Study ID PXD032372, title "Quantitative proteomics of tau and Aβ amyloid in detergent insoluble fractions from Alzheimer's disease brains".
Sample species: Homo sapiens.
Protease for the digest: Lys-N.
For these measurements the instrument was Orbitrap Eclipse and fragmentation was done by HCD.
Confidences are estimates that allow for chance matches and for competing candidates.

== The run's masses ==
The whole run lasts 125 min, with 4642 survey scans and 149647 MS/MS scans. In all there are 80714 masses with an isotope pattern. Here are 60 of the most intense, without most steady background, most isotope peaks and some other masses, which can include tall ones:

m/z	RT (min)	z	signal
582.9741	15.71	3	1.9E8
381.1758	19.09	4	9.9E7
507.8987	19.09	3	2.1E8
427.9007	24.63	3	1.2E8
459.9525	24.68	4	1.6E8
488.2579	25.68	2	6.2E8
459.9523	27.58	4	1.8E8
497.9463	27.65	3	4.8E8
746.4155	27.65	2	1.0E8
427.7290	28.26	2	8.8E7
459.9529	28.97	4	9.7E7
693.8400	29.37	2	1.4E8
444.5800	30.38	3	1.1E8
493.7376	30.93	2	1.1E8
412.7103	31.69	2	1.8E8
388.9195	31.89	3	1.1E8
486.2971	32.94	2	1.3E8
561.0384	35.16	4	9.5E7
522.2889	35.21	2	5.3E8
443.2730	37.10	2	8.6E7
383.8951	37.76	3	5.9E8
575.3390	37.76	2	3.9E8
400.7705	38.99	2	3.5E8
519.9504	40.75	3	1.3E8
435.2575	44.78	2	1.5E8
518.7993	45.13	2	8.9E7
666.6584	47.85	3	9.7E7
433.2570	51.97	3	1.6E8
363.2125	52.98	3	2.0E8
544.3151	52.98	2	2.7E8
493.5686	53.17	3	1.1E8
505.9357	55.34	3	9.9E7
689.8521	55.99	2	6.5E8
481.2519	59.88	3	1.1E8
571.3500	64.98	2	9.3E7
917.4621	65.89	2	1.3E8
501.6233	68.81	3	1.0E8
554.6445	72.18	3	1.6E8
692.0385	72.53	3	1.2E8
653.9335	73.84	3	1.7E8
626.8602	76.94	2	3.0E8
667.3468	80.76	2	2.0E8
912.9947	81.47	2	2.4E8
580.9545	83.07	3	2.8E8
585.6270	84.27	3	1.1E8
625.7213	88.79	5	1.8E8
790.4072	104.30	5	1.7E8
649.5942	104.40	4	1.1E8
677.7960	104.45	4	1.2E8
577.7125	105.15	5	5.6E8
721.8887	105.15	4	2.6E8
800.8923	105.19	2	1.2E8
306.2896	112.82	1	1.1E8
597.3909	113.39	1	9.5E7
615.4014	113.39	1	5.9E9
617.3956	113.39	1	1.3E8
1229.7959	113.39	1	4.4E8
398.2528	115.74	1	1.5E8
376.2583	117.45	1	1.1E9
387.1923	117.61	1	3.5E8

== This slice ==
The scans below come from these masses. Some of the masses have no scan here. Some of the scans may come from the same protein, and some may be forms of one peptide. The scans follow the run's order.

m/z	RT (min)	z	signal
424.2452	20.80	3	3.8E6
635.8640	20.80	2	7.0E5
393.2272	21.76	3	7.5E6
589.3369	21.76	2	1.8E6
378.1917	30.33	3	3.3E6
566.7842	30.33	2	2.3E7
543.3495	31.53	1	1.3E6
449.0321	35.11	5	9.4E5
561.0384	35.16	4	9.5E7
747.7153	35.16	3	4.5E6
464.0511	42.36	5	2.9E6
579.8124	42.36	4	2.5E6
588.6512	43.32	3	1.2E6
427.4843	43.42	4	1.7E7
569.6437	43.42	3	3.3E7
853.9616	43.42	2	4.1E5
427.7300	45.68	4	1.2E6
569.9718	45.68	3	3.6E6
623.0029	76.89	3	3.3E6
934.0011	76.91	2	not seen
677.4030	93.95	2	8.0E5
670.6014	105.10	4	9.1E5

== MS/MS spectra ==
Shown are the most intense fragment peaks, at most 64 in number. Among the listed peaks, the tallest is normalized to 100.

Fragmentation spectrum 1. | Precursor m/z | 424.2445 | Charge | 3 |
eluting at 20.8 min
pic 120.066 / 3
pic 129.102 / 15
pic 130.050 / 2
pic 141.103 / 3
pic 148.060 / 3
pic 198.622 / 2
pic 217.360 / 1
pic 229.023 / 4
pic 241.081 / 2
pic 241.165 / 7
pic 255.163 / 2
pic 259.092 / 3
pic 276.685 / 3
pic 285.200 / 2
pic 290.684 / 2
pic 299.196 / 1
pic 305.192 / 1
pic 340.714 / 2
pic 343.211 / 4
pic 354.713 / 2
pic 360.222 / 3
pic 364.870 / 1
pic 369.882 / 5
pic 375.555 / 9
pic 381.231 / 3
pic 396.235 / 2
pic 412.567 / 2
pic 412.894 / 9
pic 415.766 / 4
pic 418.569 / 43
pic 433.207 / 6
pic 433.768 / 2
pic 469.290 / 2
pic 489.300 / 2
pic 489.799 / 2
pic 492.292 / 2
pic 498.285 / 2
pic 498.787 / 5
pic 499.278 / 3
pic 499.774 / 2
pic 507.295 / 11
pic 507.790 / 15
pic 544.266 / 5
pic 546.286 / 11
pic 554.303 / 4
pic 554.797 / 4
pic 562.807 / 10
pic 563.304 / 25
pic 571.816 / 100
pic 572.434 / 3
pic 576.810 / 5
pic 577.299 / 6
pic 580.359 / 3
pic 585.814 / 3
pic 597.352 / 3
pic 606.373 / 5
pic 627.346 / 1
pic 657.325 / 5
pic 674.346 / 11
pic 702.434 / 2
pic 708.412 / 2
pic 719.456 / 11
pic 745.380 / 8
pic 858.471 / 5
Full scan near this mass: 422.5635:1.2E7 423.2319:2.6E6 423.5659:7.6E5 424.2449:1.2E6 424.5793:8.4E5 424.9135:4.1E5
Identified fragments: y1 at 148.060; y3 at 433.207; y4 at 546.286; y5 at 674.346; y6 at 745.380; y7 at 858.471; y8^2 at 507.790; y9^2 at 571.816; b5^2 at 299.196; y1-18 at 130.050; y2-18 at 259.092; y5-17 at 657.325; y8-18^2 at 498.787; y8-17^2 at 499.278; y9-18^2 at 562.807; y9-17^2 at 563.304; b3-17 at 396.235; b3-17^2 at 198.622; b4-17^2 at 255.163; b5-17 at 580.359; b5-17^2 at 290.684; b6-17 at 708.412; b6-17^2 at 354.713; b8-17^2 at 489.300; precursor-17^3 at 418.569; int. QRLA at 469.290; b8-17^2 13C at 489.799
Assignment: KQRLAQIREE 0.99

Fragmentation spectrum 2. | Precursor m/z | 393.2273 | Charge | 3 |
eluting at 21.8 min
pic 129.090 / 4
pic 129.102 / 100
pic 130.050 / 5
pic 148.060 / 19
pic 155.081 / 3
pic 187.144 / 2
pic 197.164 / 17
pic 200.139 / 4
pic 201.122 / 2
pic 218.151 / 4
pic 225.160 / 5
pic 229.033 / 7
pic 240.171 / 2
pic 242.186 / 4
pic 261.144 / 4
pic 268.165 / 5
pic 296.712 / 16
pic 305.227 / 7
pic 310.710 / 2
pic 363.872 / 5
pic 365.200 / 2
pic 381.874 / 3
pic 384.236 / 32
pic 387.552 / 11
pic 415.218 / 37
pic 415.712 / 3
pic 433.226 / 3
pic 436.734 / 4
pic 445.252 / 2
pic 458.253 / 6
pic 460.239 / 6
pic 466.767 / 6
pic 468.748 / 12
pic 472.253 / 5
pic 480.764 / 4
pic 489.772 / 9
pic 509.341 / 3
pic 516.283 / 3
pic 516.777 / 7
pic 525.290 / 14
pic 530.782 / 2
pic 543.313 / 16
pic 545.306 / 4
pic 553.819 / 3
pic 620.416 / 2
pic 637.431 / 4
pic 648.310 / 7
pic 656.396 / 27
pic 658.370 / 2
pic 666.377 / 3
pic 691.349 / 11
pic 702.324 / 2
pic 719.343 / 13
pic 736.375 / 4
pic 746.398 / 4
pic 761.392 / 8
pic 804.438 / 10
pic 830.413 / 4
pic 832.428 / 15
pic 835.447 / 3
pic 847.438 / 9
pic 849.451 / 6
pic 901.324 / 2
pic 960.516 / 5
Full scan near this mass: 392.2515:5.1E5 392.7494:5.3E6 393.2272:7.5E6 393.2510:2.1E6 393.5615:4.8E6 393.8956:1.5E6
Identified fragments: y2 at 218.151; y7 at 835.447; y8^2 at 468.748; y9^2 at 525.290; b2 at 242.186; b7^2 at 445.252; b8 at 960.516; b8^2 at 480.764; y2-18 at 200.139; y2-17 at 201.122; y8-17^2 at 460.239; y9-18^2 at 516.283; y9-17^2 at 516.777; b2-17 at 225.160; b7-17^2 at 436.734; b8-17^2 at 472.253; precursor-17^3 at 387.552
Assignment: KLTFRENAKA 0.99

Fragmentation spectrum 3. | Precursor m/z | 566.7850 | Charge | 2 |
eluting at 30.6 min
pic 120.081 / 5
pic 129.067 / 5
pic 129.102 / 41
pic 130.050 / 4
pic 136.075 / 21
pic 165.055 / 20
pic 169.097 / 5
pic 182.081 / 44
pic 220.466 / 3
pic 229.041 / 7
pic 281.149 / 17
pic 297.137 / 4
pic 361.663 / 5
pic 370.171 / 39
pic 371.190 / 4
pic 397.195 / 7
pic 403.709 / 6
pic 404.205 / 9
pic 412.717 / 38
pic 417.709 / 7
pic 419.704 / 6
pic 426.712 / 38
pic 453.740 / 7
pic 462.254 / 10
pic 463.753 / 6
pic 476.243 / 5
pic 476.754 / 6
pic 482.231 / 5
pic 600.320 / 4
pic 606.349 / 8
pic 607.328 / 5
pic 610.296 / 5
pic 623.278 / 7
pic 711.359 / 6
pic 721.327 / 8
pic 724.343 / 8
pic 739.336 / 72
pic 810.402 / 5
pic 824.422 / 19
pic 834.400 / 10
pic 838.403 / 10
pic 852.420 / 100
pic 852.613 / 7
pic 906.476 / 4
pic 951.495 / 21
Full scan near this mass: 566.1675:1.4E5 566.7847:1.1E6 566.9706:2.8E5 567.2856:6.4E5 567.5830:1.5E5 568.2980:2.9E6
Identified fragments: y1 at 182.081; y2 at 281.149; b4 at 482.231; b6 at 610.296; b7 at 739.336; b7^2 at 370.171; b8 at 852.420; b8^2 at 426.712; b9 at 951.495; b9^2 at 476.243; b6-17^2 at 297.137; b7-18 at 721.327; b7-17^2 at 361.663; b8-18 at 834.400; b8-18^2 at 417.709; a8 at 824.422; int. GA at 129.067; int. GAEI at 371.190; immonium Y at 136.075
Assignment: KTDHGAEIVY 0.99

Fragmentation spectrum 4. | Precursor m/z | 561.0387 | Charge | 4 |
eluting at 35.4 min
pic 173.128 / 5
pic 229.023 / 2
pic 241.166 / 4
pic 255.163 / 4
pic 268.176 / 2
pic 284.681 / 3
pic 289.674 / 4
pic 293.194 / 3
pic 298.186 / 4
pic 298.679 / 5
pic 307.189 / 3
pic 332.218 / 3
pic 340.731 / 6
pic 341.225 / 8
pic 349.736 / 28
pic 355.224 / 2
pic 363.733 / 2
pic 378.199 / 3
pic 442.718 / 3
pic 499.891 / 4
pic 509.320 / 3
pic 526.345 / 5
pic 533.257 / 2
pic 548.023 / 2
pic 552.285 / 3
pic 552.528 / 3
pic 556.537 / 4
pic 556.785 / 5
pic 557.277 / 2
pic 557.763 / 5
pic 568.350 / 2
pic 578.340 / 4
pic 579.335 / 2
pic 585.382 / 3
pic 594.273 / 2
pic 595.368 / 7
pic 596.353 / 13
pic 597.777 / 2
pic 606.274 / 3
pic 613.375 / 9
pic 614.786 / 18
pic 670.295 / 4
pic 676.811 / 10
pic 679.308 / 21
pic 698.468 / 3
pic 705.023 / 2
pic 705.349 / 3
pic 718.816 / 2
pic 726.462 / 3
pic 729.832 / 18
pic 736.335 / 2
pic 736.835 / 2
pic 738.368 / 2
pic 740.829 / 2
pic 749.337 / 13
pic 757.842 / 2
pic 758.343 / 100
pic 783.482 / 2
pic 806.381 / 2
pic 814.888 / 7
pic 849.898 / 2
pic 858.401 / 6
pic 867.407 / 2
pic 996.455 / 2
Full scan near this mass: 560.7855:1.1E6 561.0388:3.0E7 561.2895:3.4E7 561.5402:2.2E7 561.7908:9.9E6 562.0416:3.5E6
Identified fragments: y5^2 at 378.199; y6^2 at 442.718; y8^2 at 557.763; y9^2 at 614.786; y10^2 at 679.308; y11^2 at 729.832; y12^2 at 758.343; y13^2 at 814.888; y14^2 at 858.401; y17^3 at 705.023; b4 at 526.345; b5 at 613.375; b5^2 at 307.189; b6 at 726.462; b6^2 at 363.733; b7 at 783.482; y5-17 at 738.368; y6-17 at 867.407; y7-17 at 996.455; y9-17^2 at 606.274; y12-18^2 at 749.337; b2-17 at 268.176; b4-17 at 509.320; b4-17^2 at 255.163; b5-18 at 595.368; b5-17 at 596.353; b5-18^2 at 298.186; b5-17^2 at 298.679; b6-17^2 at 355.224; a5 at 585.382; a6 at 698.468; precursor-18^4 at 556.537; precursor-17^4 at 556.785
Assignment: KRLQSIGTENTEENRRFY 0.90

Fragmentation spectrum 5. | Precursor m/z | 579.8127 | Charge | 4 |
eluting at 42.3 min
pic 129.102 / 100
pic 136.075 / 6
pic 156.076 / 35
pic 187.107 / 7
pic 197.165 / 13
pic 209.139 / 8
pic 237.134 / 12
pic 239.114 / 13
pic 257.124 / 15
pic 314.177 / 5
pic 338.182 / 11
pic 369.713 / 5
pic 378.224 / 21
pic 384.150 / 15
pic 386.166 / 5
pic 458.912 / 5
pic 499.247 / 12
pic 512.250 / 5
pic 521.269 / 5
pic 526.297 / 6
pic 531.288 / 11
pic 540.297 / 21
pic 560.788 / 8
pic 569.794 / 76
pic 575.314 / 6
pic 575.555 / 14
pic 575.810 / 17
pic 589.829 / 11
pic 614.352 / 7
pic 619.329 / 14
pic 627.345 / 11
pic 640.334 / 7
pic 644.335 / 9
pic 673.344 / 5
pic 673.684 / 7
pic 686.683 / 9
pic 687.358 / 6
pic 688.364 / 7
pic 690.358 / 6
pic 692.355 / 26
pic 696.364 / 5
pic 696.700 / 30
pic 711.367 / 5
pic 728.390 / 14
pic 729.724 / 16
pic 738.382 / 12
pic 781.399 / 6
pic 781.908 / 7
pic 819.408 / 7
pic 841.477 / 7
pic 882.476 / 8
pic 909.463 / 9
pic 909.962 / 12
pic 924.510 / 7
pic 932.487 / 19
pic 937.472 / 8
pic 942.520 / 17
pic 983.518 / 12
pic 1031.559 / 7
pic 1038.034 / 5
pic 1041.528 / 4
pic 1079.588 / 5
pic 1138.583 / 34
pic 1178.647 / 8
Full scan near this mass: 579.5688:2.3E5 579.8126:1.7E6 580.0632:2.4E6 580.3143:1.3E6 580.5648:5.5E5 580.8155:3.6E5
Identified fragments: y1 at 156.076; y2 at 257.124; y3 at 386.166; y4 at 499.247; y5 at 627.345; y5^2 at 314.177; y6^2 at 378.224; y10 at 1041.528; y10^2 at 521.269; y11 at 1138.583; y11^2 at 569.794; y12^2 at 619.329; y13^3 at 458.912; y14^2 at 738.382; y17^2 at 909.463; y18^3 at 644.335; y19^3 at 673.344; y20^2 at 1038.034; y20^3 at 692.355; b6 at 614.352; b7 at 728.390; b8 at 841.477; b9 at 942.520; b10 at 1079.588; b10^2 at 540.297; b11 at 1178.647; b11^2 at 589.829; b16^2 at 781.399; y2-18 at 239.114; y6-17^2 at 369.713; y11-18^2 at 560.788; b7-17 at 711.367; b9-18 at 924.510; b10-18^2 at 531.288; precursor-18^4 at 575.314; precursor-17^4 at 575.555; int. HV-28 at 209.139; int. HV at 237.134; int. THV at 338.182; int. PGGGN[Deamidated] at 384.150; precursor-17^4 13C at 575.810; y19^3 13C at 673.684; b16^2 13C at 781.908; y17^2 13C at 909.962
Assignment: KIGSLDNITHVPGGGN[Deamidated]KKIETH 0.95

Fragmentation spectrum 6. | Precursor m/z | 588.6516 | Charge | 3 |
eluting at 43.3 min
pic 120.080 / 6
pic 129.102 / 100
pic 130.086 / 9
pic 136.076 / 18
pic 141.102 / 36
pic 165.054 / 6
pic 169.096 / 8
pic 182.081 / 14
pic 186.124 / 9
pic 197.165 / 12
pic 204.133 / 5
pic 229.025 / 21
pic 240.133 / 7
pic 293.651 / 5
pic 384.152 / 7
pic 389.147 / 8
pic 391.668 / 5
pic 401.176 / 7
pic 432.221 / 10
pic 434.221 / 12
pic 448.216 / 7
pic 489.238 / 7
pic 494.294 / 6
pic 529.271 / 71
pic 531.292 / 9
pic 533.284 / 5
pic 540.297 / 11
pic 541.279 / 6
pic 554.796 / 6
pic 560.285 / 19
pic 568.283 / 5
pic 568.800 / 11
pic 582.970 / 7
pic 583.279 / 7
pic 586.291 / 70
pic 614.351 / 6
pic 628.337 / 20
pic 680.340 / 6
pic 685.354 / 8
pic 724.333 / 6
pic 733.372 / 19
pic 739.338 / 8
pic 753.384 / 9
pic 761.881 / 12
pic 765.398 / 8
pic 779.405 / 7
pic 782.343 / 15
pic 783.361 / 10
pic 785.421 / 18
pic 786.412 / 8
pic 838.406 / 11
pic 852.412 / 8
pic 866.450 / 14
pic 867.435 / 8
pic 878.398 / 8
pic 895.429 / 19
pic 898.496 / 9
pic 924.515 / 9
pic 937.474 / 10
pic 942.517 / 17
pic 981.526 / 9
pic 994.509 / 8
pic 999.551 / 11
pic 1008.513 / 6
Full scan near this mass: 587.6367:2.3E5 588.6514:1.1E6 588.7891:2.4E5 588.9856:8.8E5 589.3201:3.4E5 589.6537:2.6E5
Identified fragments: y5 at 432.221; y6 at 529.271; y7 at 628.337; y8 at 765.398; y9 at 866.450; y15^2 at 733.372; b7 at 785.421; b8 at 898.496; b9 at 999.551; b10^2 at 568.800; y1-18 at 129.102; y1-17 at 130.086; b2-18^2 at 141.102; b9-18 at 981.526; b10-17^2 at 560.285; precursor-17^3 at 582.970
Assignment: K[Carbamidomethyl]IGSLDNITHVPGGGNK 0.25 or KIGSLD[Carbamidomethyl]NITHVPGGGNK 0.25 or [Carbamidomethyl]-KIGSLDNITHVPGGGNK 0.15
These differ only in where the modification sits.

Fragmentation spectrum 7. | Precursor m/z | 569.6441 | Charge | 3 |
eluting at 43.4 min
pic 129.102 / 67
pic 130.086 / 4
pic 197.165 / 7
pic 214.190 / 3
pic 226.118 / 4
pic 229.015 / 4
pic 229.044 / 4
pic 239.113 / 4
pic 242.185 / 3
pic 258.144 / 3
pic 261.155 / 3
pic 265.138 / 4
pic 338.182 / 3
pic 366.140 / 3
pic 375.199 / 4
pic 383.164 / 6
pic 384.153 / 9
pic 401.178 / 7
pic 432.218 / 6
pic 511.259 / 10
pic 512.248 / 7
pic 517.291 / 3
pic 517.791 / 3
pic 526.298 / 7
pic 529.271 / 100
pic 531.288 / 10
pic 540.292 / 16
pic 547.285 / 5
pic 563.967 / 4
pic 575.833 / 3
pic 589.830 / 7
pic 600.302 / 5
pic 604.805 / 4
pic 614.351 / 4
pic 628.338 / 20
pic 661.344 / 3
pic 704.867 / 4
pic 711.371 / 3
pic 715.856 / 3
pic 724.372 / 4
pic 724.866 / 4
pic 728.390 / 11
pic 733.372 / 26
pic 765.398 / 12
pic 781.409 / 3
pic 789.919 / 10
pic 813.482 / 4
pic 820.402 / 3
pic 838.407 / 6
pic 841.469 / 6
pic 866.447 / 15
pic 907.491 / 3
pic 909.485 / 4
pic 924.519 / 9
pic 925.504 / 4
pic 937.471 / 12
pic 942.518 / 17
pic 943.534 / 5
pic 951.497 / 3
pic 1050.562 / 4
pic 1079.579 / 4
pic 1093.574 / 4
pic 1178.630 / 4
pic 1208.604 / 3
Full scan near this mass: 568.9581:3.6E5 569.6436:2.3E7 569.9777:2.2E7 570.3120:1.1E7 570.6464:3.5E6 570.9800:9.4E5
Compared with scan 5, the neutral mass is about 609.31 Da lighter. Recurring here: that scan's b6, b7, b8, b9, b10, b10^2, b11 and b11^2. Moved by the same mass, divided by the ion's charge: scan 5's y10 to 432.218 (y5 here), y11 to 529.271 (y6 here), y11^2 to 265.138 (y6^2 here), y17^2 to 604.805 (y12^2 here), y20^2 to 733.372 (y15^2 here).
Identified fragments: y2 at 261.155; y4 at 375.199; y5 at 432.218; y6 at 529.271; y6^2 at 265.138; y7 at 628.338; y8 at 765.398; y9 at 866.447; y11 at 1093.574; y11^2 at 547.285; y12 at 1208.604; y12^2 at 604.805; y13^2 at 661.344; y14^2 at 704.867; y15^2 at 733.372; y16^2 at 789.919; b2 at 242.185; b6 at 614.351; b7 at 728.390; b8 at 841.469; b9 at 942.518; b10 at 1079.579; b10^2 at 540.292; b11 at 1178.630; b11^2 at 589.830; y1-18 at 129.102; y1-17 at 130.086; y6-17 at 512.248; y15-18^2 at 724.372; y15-17^2 at 724.866; y16-17^2 at 781.409; b7-17 at 711.371; b9-18 at 924.519; b9-17 at 925.504; b10-18^2 at 531.288; a2 at 214.190; a8 at 813.482; precursor-17^3 at 563.967; int. TH at 239.113; int. IGS at 258.144; int. THV at 338.182; int. PGGGN at 383.164
Assignment: KIGSLDNITHVPGGGNK 0.99

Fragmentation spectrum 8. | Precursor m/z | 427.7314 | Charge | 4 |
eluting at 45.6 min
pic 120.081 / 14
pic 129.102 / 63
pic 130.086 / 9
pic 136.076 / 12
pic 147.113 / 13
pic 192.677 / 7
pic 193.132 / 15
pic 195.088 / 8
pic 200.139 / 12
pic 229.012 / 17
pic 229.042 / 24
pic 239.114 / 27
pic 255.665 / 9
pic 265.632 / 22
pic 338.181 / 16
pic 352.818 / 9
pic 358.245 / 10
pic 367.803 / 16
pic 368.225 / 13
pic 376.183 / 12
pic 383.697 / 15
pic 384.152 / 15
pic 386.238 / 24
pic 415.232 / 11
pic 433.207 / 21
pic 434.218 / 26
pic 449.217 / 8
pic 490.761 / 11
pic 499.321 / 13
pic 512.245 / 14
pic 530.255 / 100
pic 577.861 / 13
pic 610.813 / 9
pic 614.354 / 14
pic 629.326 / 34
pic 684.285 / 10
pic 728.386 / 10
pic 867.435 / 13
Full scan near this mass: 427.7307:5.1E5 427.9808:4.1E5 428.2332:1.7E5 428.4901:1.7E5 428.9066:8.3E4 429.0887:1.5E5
Against scan 7, the neutral mass is about 0.99 Da heavier. Shared peaks include scan 7's b6 and b7. Shifted by that mass, divided by the ion's charge: that scan's y4 to 376.183, y5 to 433.207, y6 to 530.255, y6^2 to 265.632, y7 to 629.326.
Identified fragments: y1 at 147.113; y4 at 376.183; y5 at 433.207; y6 at 530.255; y6^2 at 265.632; y7 at 629.326; y8^2 at 383.697; y9 at 867.435; y9^2 at 434.218; y10^2 at 490.761; b4 at 386.238; b5 at 499.321; b6 at 614.354; b7 at 728.386; y1-18 at 129.102; y1-17 at 130.086; b4-18 at 368.225; a4 at 358.245; int. TH at 239.114; int. THV at 338.181; int. PGGGN[Deamidated] at 384.152
Assignment: KIGSLDNITHVPGGGN[Deamidated]K 0.98

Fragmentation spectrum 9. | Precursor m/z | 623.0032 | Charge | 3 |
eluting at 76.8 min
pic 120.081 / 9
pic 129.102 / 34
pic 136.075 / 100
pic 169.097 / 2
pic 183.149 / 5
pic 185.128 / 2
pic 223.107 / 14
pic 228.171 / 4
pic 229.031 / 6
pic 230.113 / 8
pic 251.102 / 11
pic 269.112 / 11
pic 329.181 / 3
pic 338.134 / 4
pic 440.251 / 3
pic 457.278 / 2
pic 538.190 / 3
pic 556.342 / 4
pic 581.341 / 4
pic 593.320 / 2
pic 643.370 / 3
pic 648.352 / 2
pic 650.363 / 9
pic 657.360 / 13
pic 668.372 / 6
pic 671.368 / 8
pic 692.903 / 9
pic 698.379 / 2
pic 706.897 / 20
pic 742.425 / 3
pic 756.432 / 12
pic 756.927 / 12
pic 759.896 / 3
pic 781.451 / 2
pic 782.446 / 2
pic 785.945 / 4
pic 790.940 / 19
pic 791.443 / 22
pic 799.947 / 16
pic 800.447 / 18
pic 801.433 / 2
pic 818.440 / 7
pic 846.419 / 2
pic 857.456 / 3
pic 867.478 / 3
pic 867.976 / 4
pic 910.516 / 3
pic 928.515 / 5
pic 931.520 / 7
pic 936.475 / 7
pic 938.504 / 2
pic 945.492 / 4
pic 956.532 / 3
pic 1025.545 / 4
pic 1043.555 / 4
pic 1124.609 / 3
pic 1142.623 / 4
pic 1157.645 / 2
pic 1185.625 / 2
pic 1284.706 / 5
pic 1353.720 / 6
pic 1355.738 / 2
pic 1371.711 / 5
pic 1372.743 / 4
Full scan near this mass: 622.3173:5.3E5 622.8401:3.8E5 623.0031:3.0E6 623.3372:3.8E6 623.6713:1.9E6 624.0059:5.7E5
Identified fragments: y2 at 269.112; y8 at 936.475; b2 at 228.171; b4 at 457.278; b5 at 556.342; b6 at 671.368; b7 at 818.440; b8 at 931.520; b11^2 at 657.360; b12^2 at 706.897; b13^2 at 756.432; b14^2 at 799.947; y2-18 at 251.102; y3-18 at 338.134; b4-17 at 440.251; b11-18^2 at 648.352; b12-17^2 at 698.379; b14-18^2 at 790.940; b14-17^2 at 791.443; int. TQ at 230.113; int. VTQ at 329.181; int. PREVV at 581.341; int. PREVVS at 668.372; immonium F at 120.081; immonium Y at 136.075; b13^2 13C at 756.927; b14^2 13C at 800.447
Assignment: KVTQVDFLPREVVSYS 0.99

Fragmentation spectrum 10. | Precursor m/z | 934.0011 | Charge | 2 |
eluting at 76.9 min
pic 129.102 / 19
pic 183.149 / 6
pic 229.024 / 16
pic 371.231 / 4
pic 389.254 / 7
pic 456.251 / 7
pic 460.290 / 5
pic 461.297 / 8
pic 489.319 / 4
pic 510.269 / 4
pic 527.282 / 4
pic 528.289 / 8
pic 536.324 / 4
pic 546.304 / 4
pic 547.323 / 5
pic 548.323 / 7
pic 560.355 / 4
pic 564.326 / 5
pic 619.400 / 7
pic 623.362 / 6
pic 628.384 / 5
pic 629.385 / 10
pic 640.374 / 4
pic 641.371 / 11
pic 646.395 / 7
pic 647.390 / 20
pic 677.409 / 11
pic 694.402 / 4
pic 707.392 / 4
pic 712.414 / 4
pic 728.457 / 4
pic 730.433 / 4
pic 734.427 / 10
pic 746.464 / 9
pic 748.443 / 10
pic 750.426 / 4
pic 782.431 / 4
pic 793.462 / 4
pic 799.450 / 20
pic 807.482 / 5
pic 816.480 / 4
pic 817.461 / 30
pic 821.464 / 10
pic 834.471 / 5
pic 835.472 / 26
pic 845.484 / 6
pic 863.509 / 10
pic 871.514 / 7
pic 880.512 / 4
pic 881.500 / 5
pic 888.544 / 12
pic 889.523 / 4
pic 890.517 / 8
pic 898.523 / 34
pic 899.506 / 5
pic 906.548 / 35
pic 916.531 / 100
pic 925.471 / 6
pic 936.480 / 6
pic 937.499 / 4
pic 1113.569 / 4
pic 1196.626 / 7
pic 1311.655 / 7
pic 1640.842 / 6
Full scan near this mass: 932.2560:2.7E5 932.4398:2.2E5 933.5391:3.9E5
Identified fragments: y8 at 936.480; y10 at 1196.626; y11 at 1311.655; precursor-17^2 at 925.471
Assignment: KVTQVDFLPREVVSYS 0.60

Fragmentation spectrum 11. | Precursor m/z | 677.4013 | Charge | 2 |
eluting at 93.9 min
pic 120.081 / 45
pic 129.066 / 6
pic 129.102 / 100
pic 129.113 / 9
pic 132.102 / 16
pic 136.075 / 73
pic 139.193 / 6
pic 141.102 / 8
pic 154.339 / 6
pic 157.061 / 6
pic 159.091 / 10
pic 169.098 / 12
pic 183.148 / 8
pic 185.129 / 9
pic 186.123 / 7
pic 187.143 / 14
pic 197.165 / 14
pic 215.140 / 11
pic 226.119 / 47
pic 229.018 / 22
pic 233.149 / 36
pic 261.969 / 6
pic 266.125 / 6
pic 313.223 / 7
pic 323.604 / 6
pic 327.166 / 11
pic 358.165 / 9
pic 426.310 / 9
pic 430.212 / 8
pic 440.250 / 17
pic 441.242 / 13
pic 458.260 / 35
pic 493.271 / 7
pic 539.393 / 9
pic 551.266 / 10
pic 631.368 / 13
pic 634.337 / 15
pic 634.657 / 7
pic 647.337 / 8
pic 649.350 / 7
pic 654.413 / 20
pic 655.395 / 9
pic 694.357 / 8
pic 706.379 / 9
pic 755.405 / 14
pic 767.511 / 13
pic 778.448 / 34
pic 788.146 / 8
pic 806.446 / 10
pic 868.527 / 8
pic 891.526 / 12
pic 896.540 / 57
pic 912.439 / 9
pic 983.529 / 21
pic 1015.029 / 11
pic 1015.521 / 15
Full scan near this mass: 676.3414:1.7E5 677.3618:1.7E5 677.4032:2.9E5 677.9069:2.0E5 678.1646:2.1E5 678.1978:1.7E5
Identified fragments: y1 at 132.102; y2 at 233.149; y4 at 458.260; b3 at 313.223; b4 at 426.310; b5 at 539.393; b6 at 654.413; b7 at 767.511; b8 at 896.540; y2-18 at 215.140; y4-18 at 440.250; y4-17 at 441.242; int. PQT at 327.166
Assignment: KIAILDIEPQTL 0.99

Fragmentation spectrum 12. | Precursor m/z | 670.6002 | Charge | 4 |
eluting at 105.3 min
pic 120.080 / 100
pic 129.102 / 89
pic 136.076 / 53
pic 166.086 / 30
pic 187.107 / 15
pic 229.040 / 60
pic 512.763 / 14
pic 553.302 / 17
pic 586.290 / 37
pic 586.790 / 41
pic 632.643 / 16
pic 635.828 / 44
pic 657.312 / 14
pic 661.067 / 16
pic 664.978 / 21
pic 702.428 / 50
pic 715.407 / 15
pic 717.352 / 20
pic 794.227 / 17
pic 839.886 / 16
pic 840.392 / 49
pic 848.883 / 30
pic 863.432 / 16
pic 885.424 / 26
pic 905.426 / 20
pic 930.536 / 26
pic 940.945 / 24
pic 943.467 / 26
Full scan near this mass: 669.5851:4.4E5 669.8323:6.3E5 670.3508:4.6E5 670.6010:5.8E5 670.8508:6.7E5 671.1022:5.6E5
Identified fragments: y1 at 166.086; y6 at 702.428; y8 at 930.536; b5 at 553.302; b8 at 943.467; b10^2 at 586.290; b11^2 at 635.828; int. VS at 187.107; immonium F at 120.080; immonium Y at 136.076; b10^2 13C at 586.790
Assignment: KHSSIFDQLDVVSYEEVVRLPAF picked at isotope +1 0.90

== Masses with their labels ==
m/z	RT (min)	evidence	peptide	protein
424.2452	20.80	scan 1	KQRLAQIREE	DYNC1I1 (or a close relative)
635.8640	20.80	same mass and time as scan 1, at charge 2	KQRLAQIREE	DYNC1I1 (or a close relative)
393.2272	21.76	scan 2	KLTFRENAKA	MAPT
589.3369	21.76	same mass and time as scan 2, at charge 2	KLTFRENAKA	MAPT
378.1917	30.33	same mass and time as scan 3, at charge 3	KTDHGAEIVY	MAPT
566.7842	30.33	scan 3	KTDHGAEIVY	MAPT
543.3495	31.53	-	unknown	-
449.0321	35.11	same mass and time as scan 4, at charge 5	KRLQSIGTENTEENRRFY	-
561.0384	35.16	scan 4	KRLQSIGTENTEENRRFY	-
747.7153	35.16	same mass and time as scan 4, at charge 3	KRLQSIGTENTEENRRFY	-
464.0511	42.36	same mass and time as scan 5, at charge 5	KIGSLDNITHVPGGGN[Deamidated]KKIETH	MAPT
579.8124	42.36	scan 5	KIGSLDNITHVPGGGN[Deamidated]KKIETH	MAPT
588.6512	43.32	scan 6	K[Carbamidomethyl]IGSLDNITHVPGGGNK (only a guess)	MAPT, if the peptide is right
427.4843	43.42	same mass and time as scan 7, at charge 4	KIGSLDNITHVPGGGNK	MAPT
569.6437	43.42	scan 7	KIGSLDNITHVPGGGNK	MAPT
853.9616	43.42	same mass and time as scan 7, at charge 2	KIGSLDNITHVPGGGNK	MAPT
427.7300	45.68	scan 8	KIGSLDNITHVPGGGN[Deamidated]K	MAPT
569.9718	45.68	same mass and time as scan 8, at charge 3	KIGSLDNITHVPGGGN[Deamidated]K	MAPT
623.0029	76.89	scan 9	KVTQVDFLPREVVSYS	DYNC1I1
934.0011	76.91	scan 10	KVTQVDFLPREVVSYS (uncertain)	DYNC1I1, if the peptide is right
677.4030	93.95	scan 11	KIAILDIEPQTL	MPP1
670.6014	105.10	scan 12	KHSSIFDQLDVVSYEEVVRLPAF picked at isotope +1	MPP1

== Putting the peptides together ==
- Scans 1 and 9: 2 peptides of Cytoplasmic dynein 1 intermediate chain 1 (DYNC1I1, O14576). These scans cover residues 15-24 and 152-167 of its 645 residues. 1 of the peptides could also come from a close relative. Scan 10 may belong here too.
- Scans 2, 3, 5, 7 and 8: 4 peptides of Microtubule-associated protein tau (MAPT, P10636). These scans cover residues 670-711 of its 758 residues. Scan 6 may belong here too.
- Scans 11 and 12: 2 peptides of 55 kDa erythrocyte membrane protein (MPP1, Q00013). These scans cover residues 258-280 and 374-385 of its 466 residues.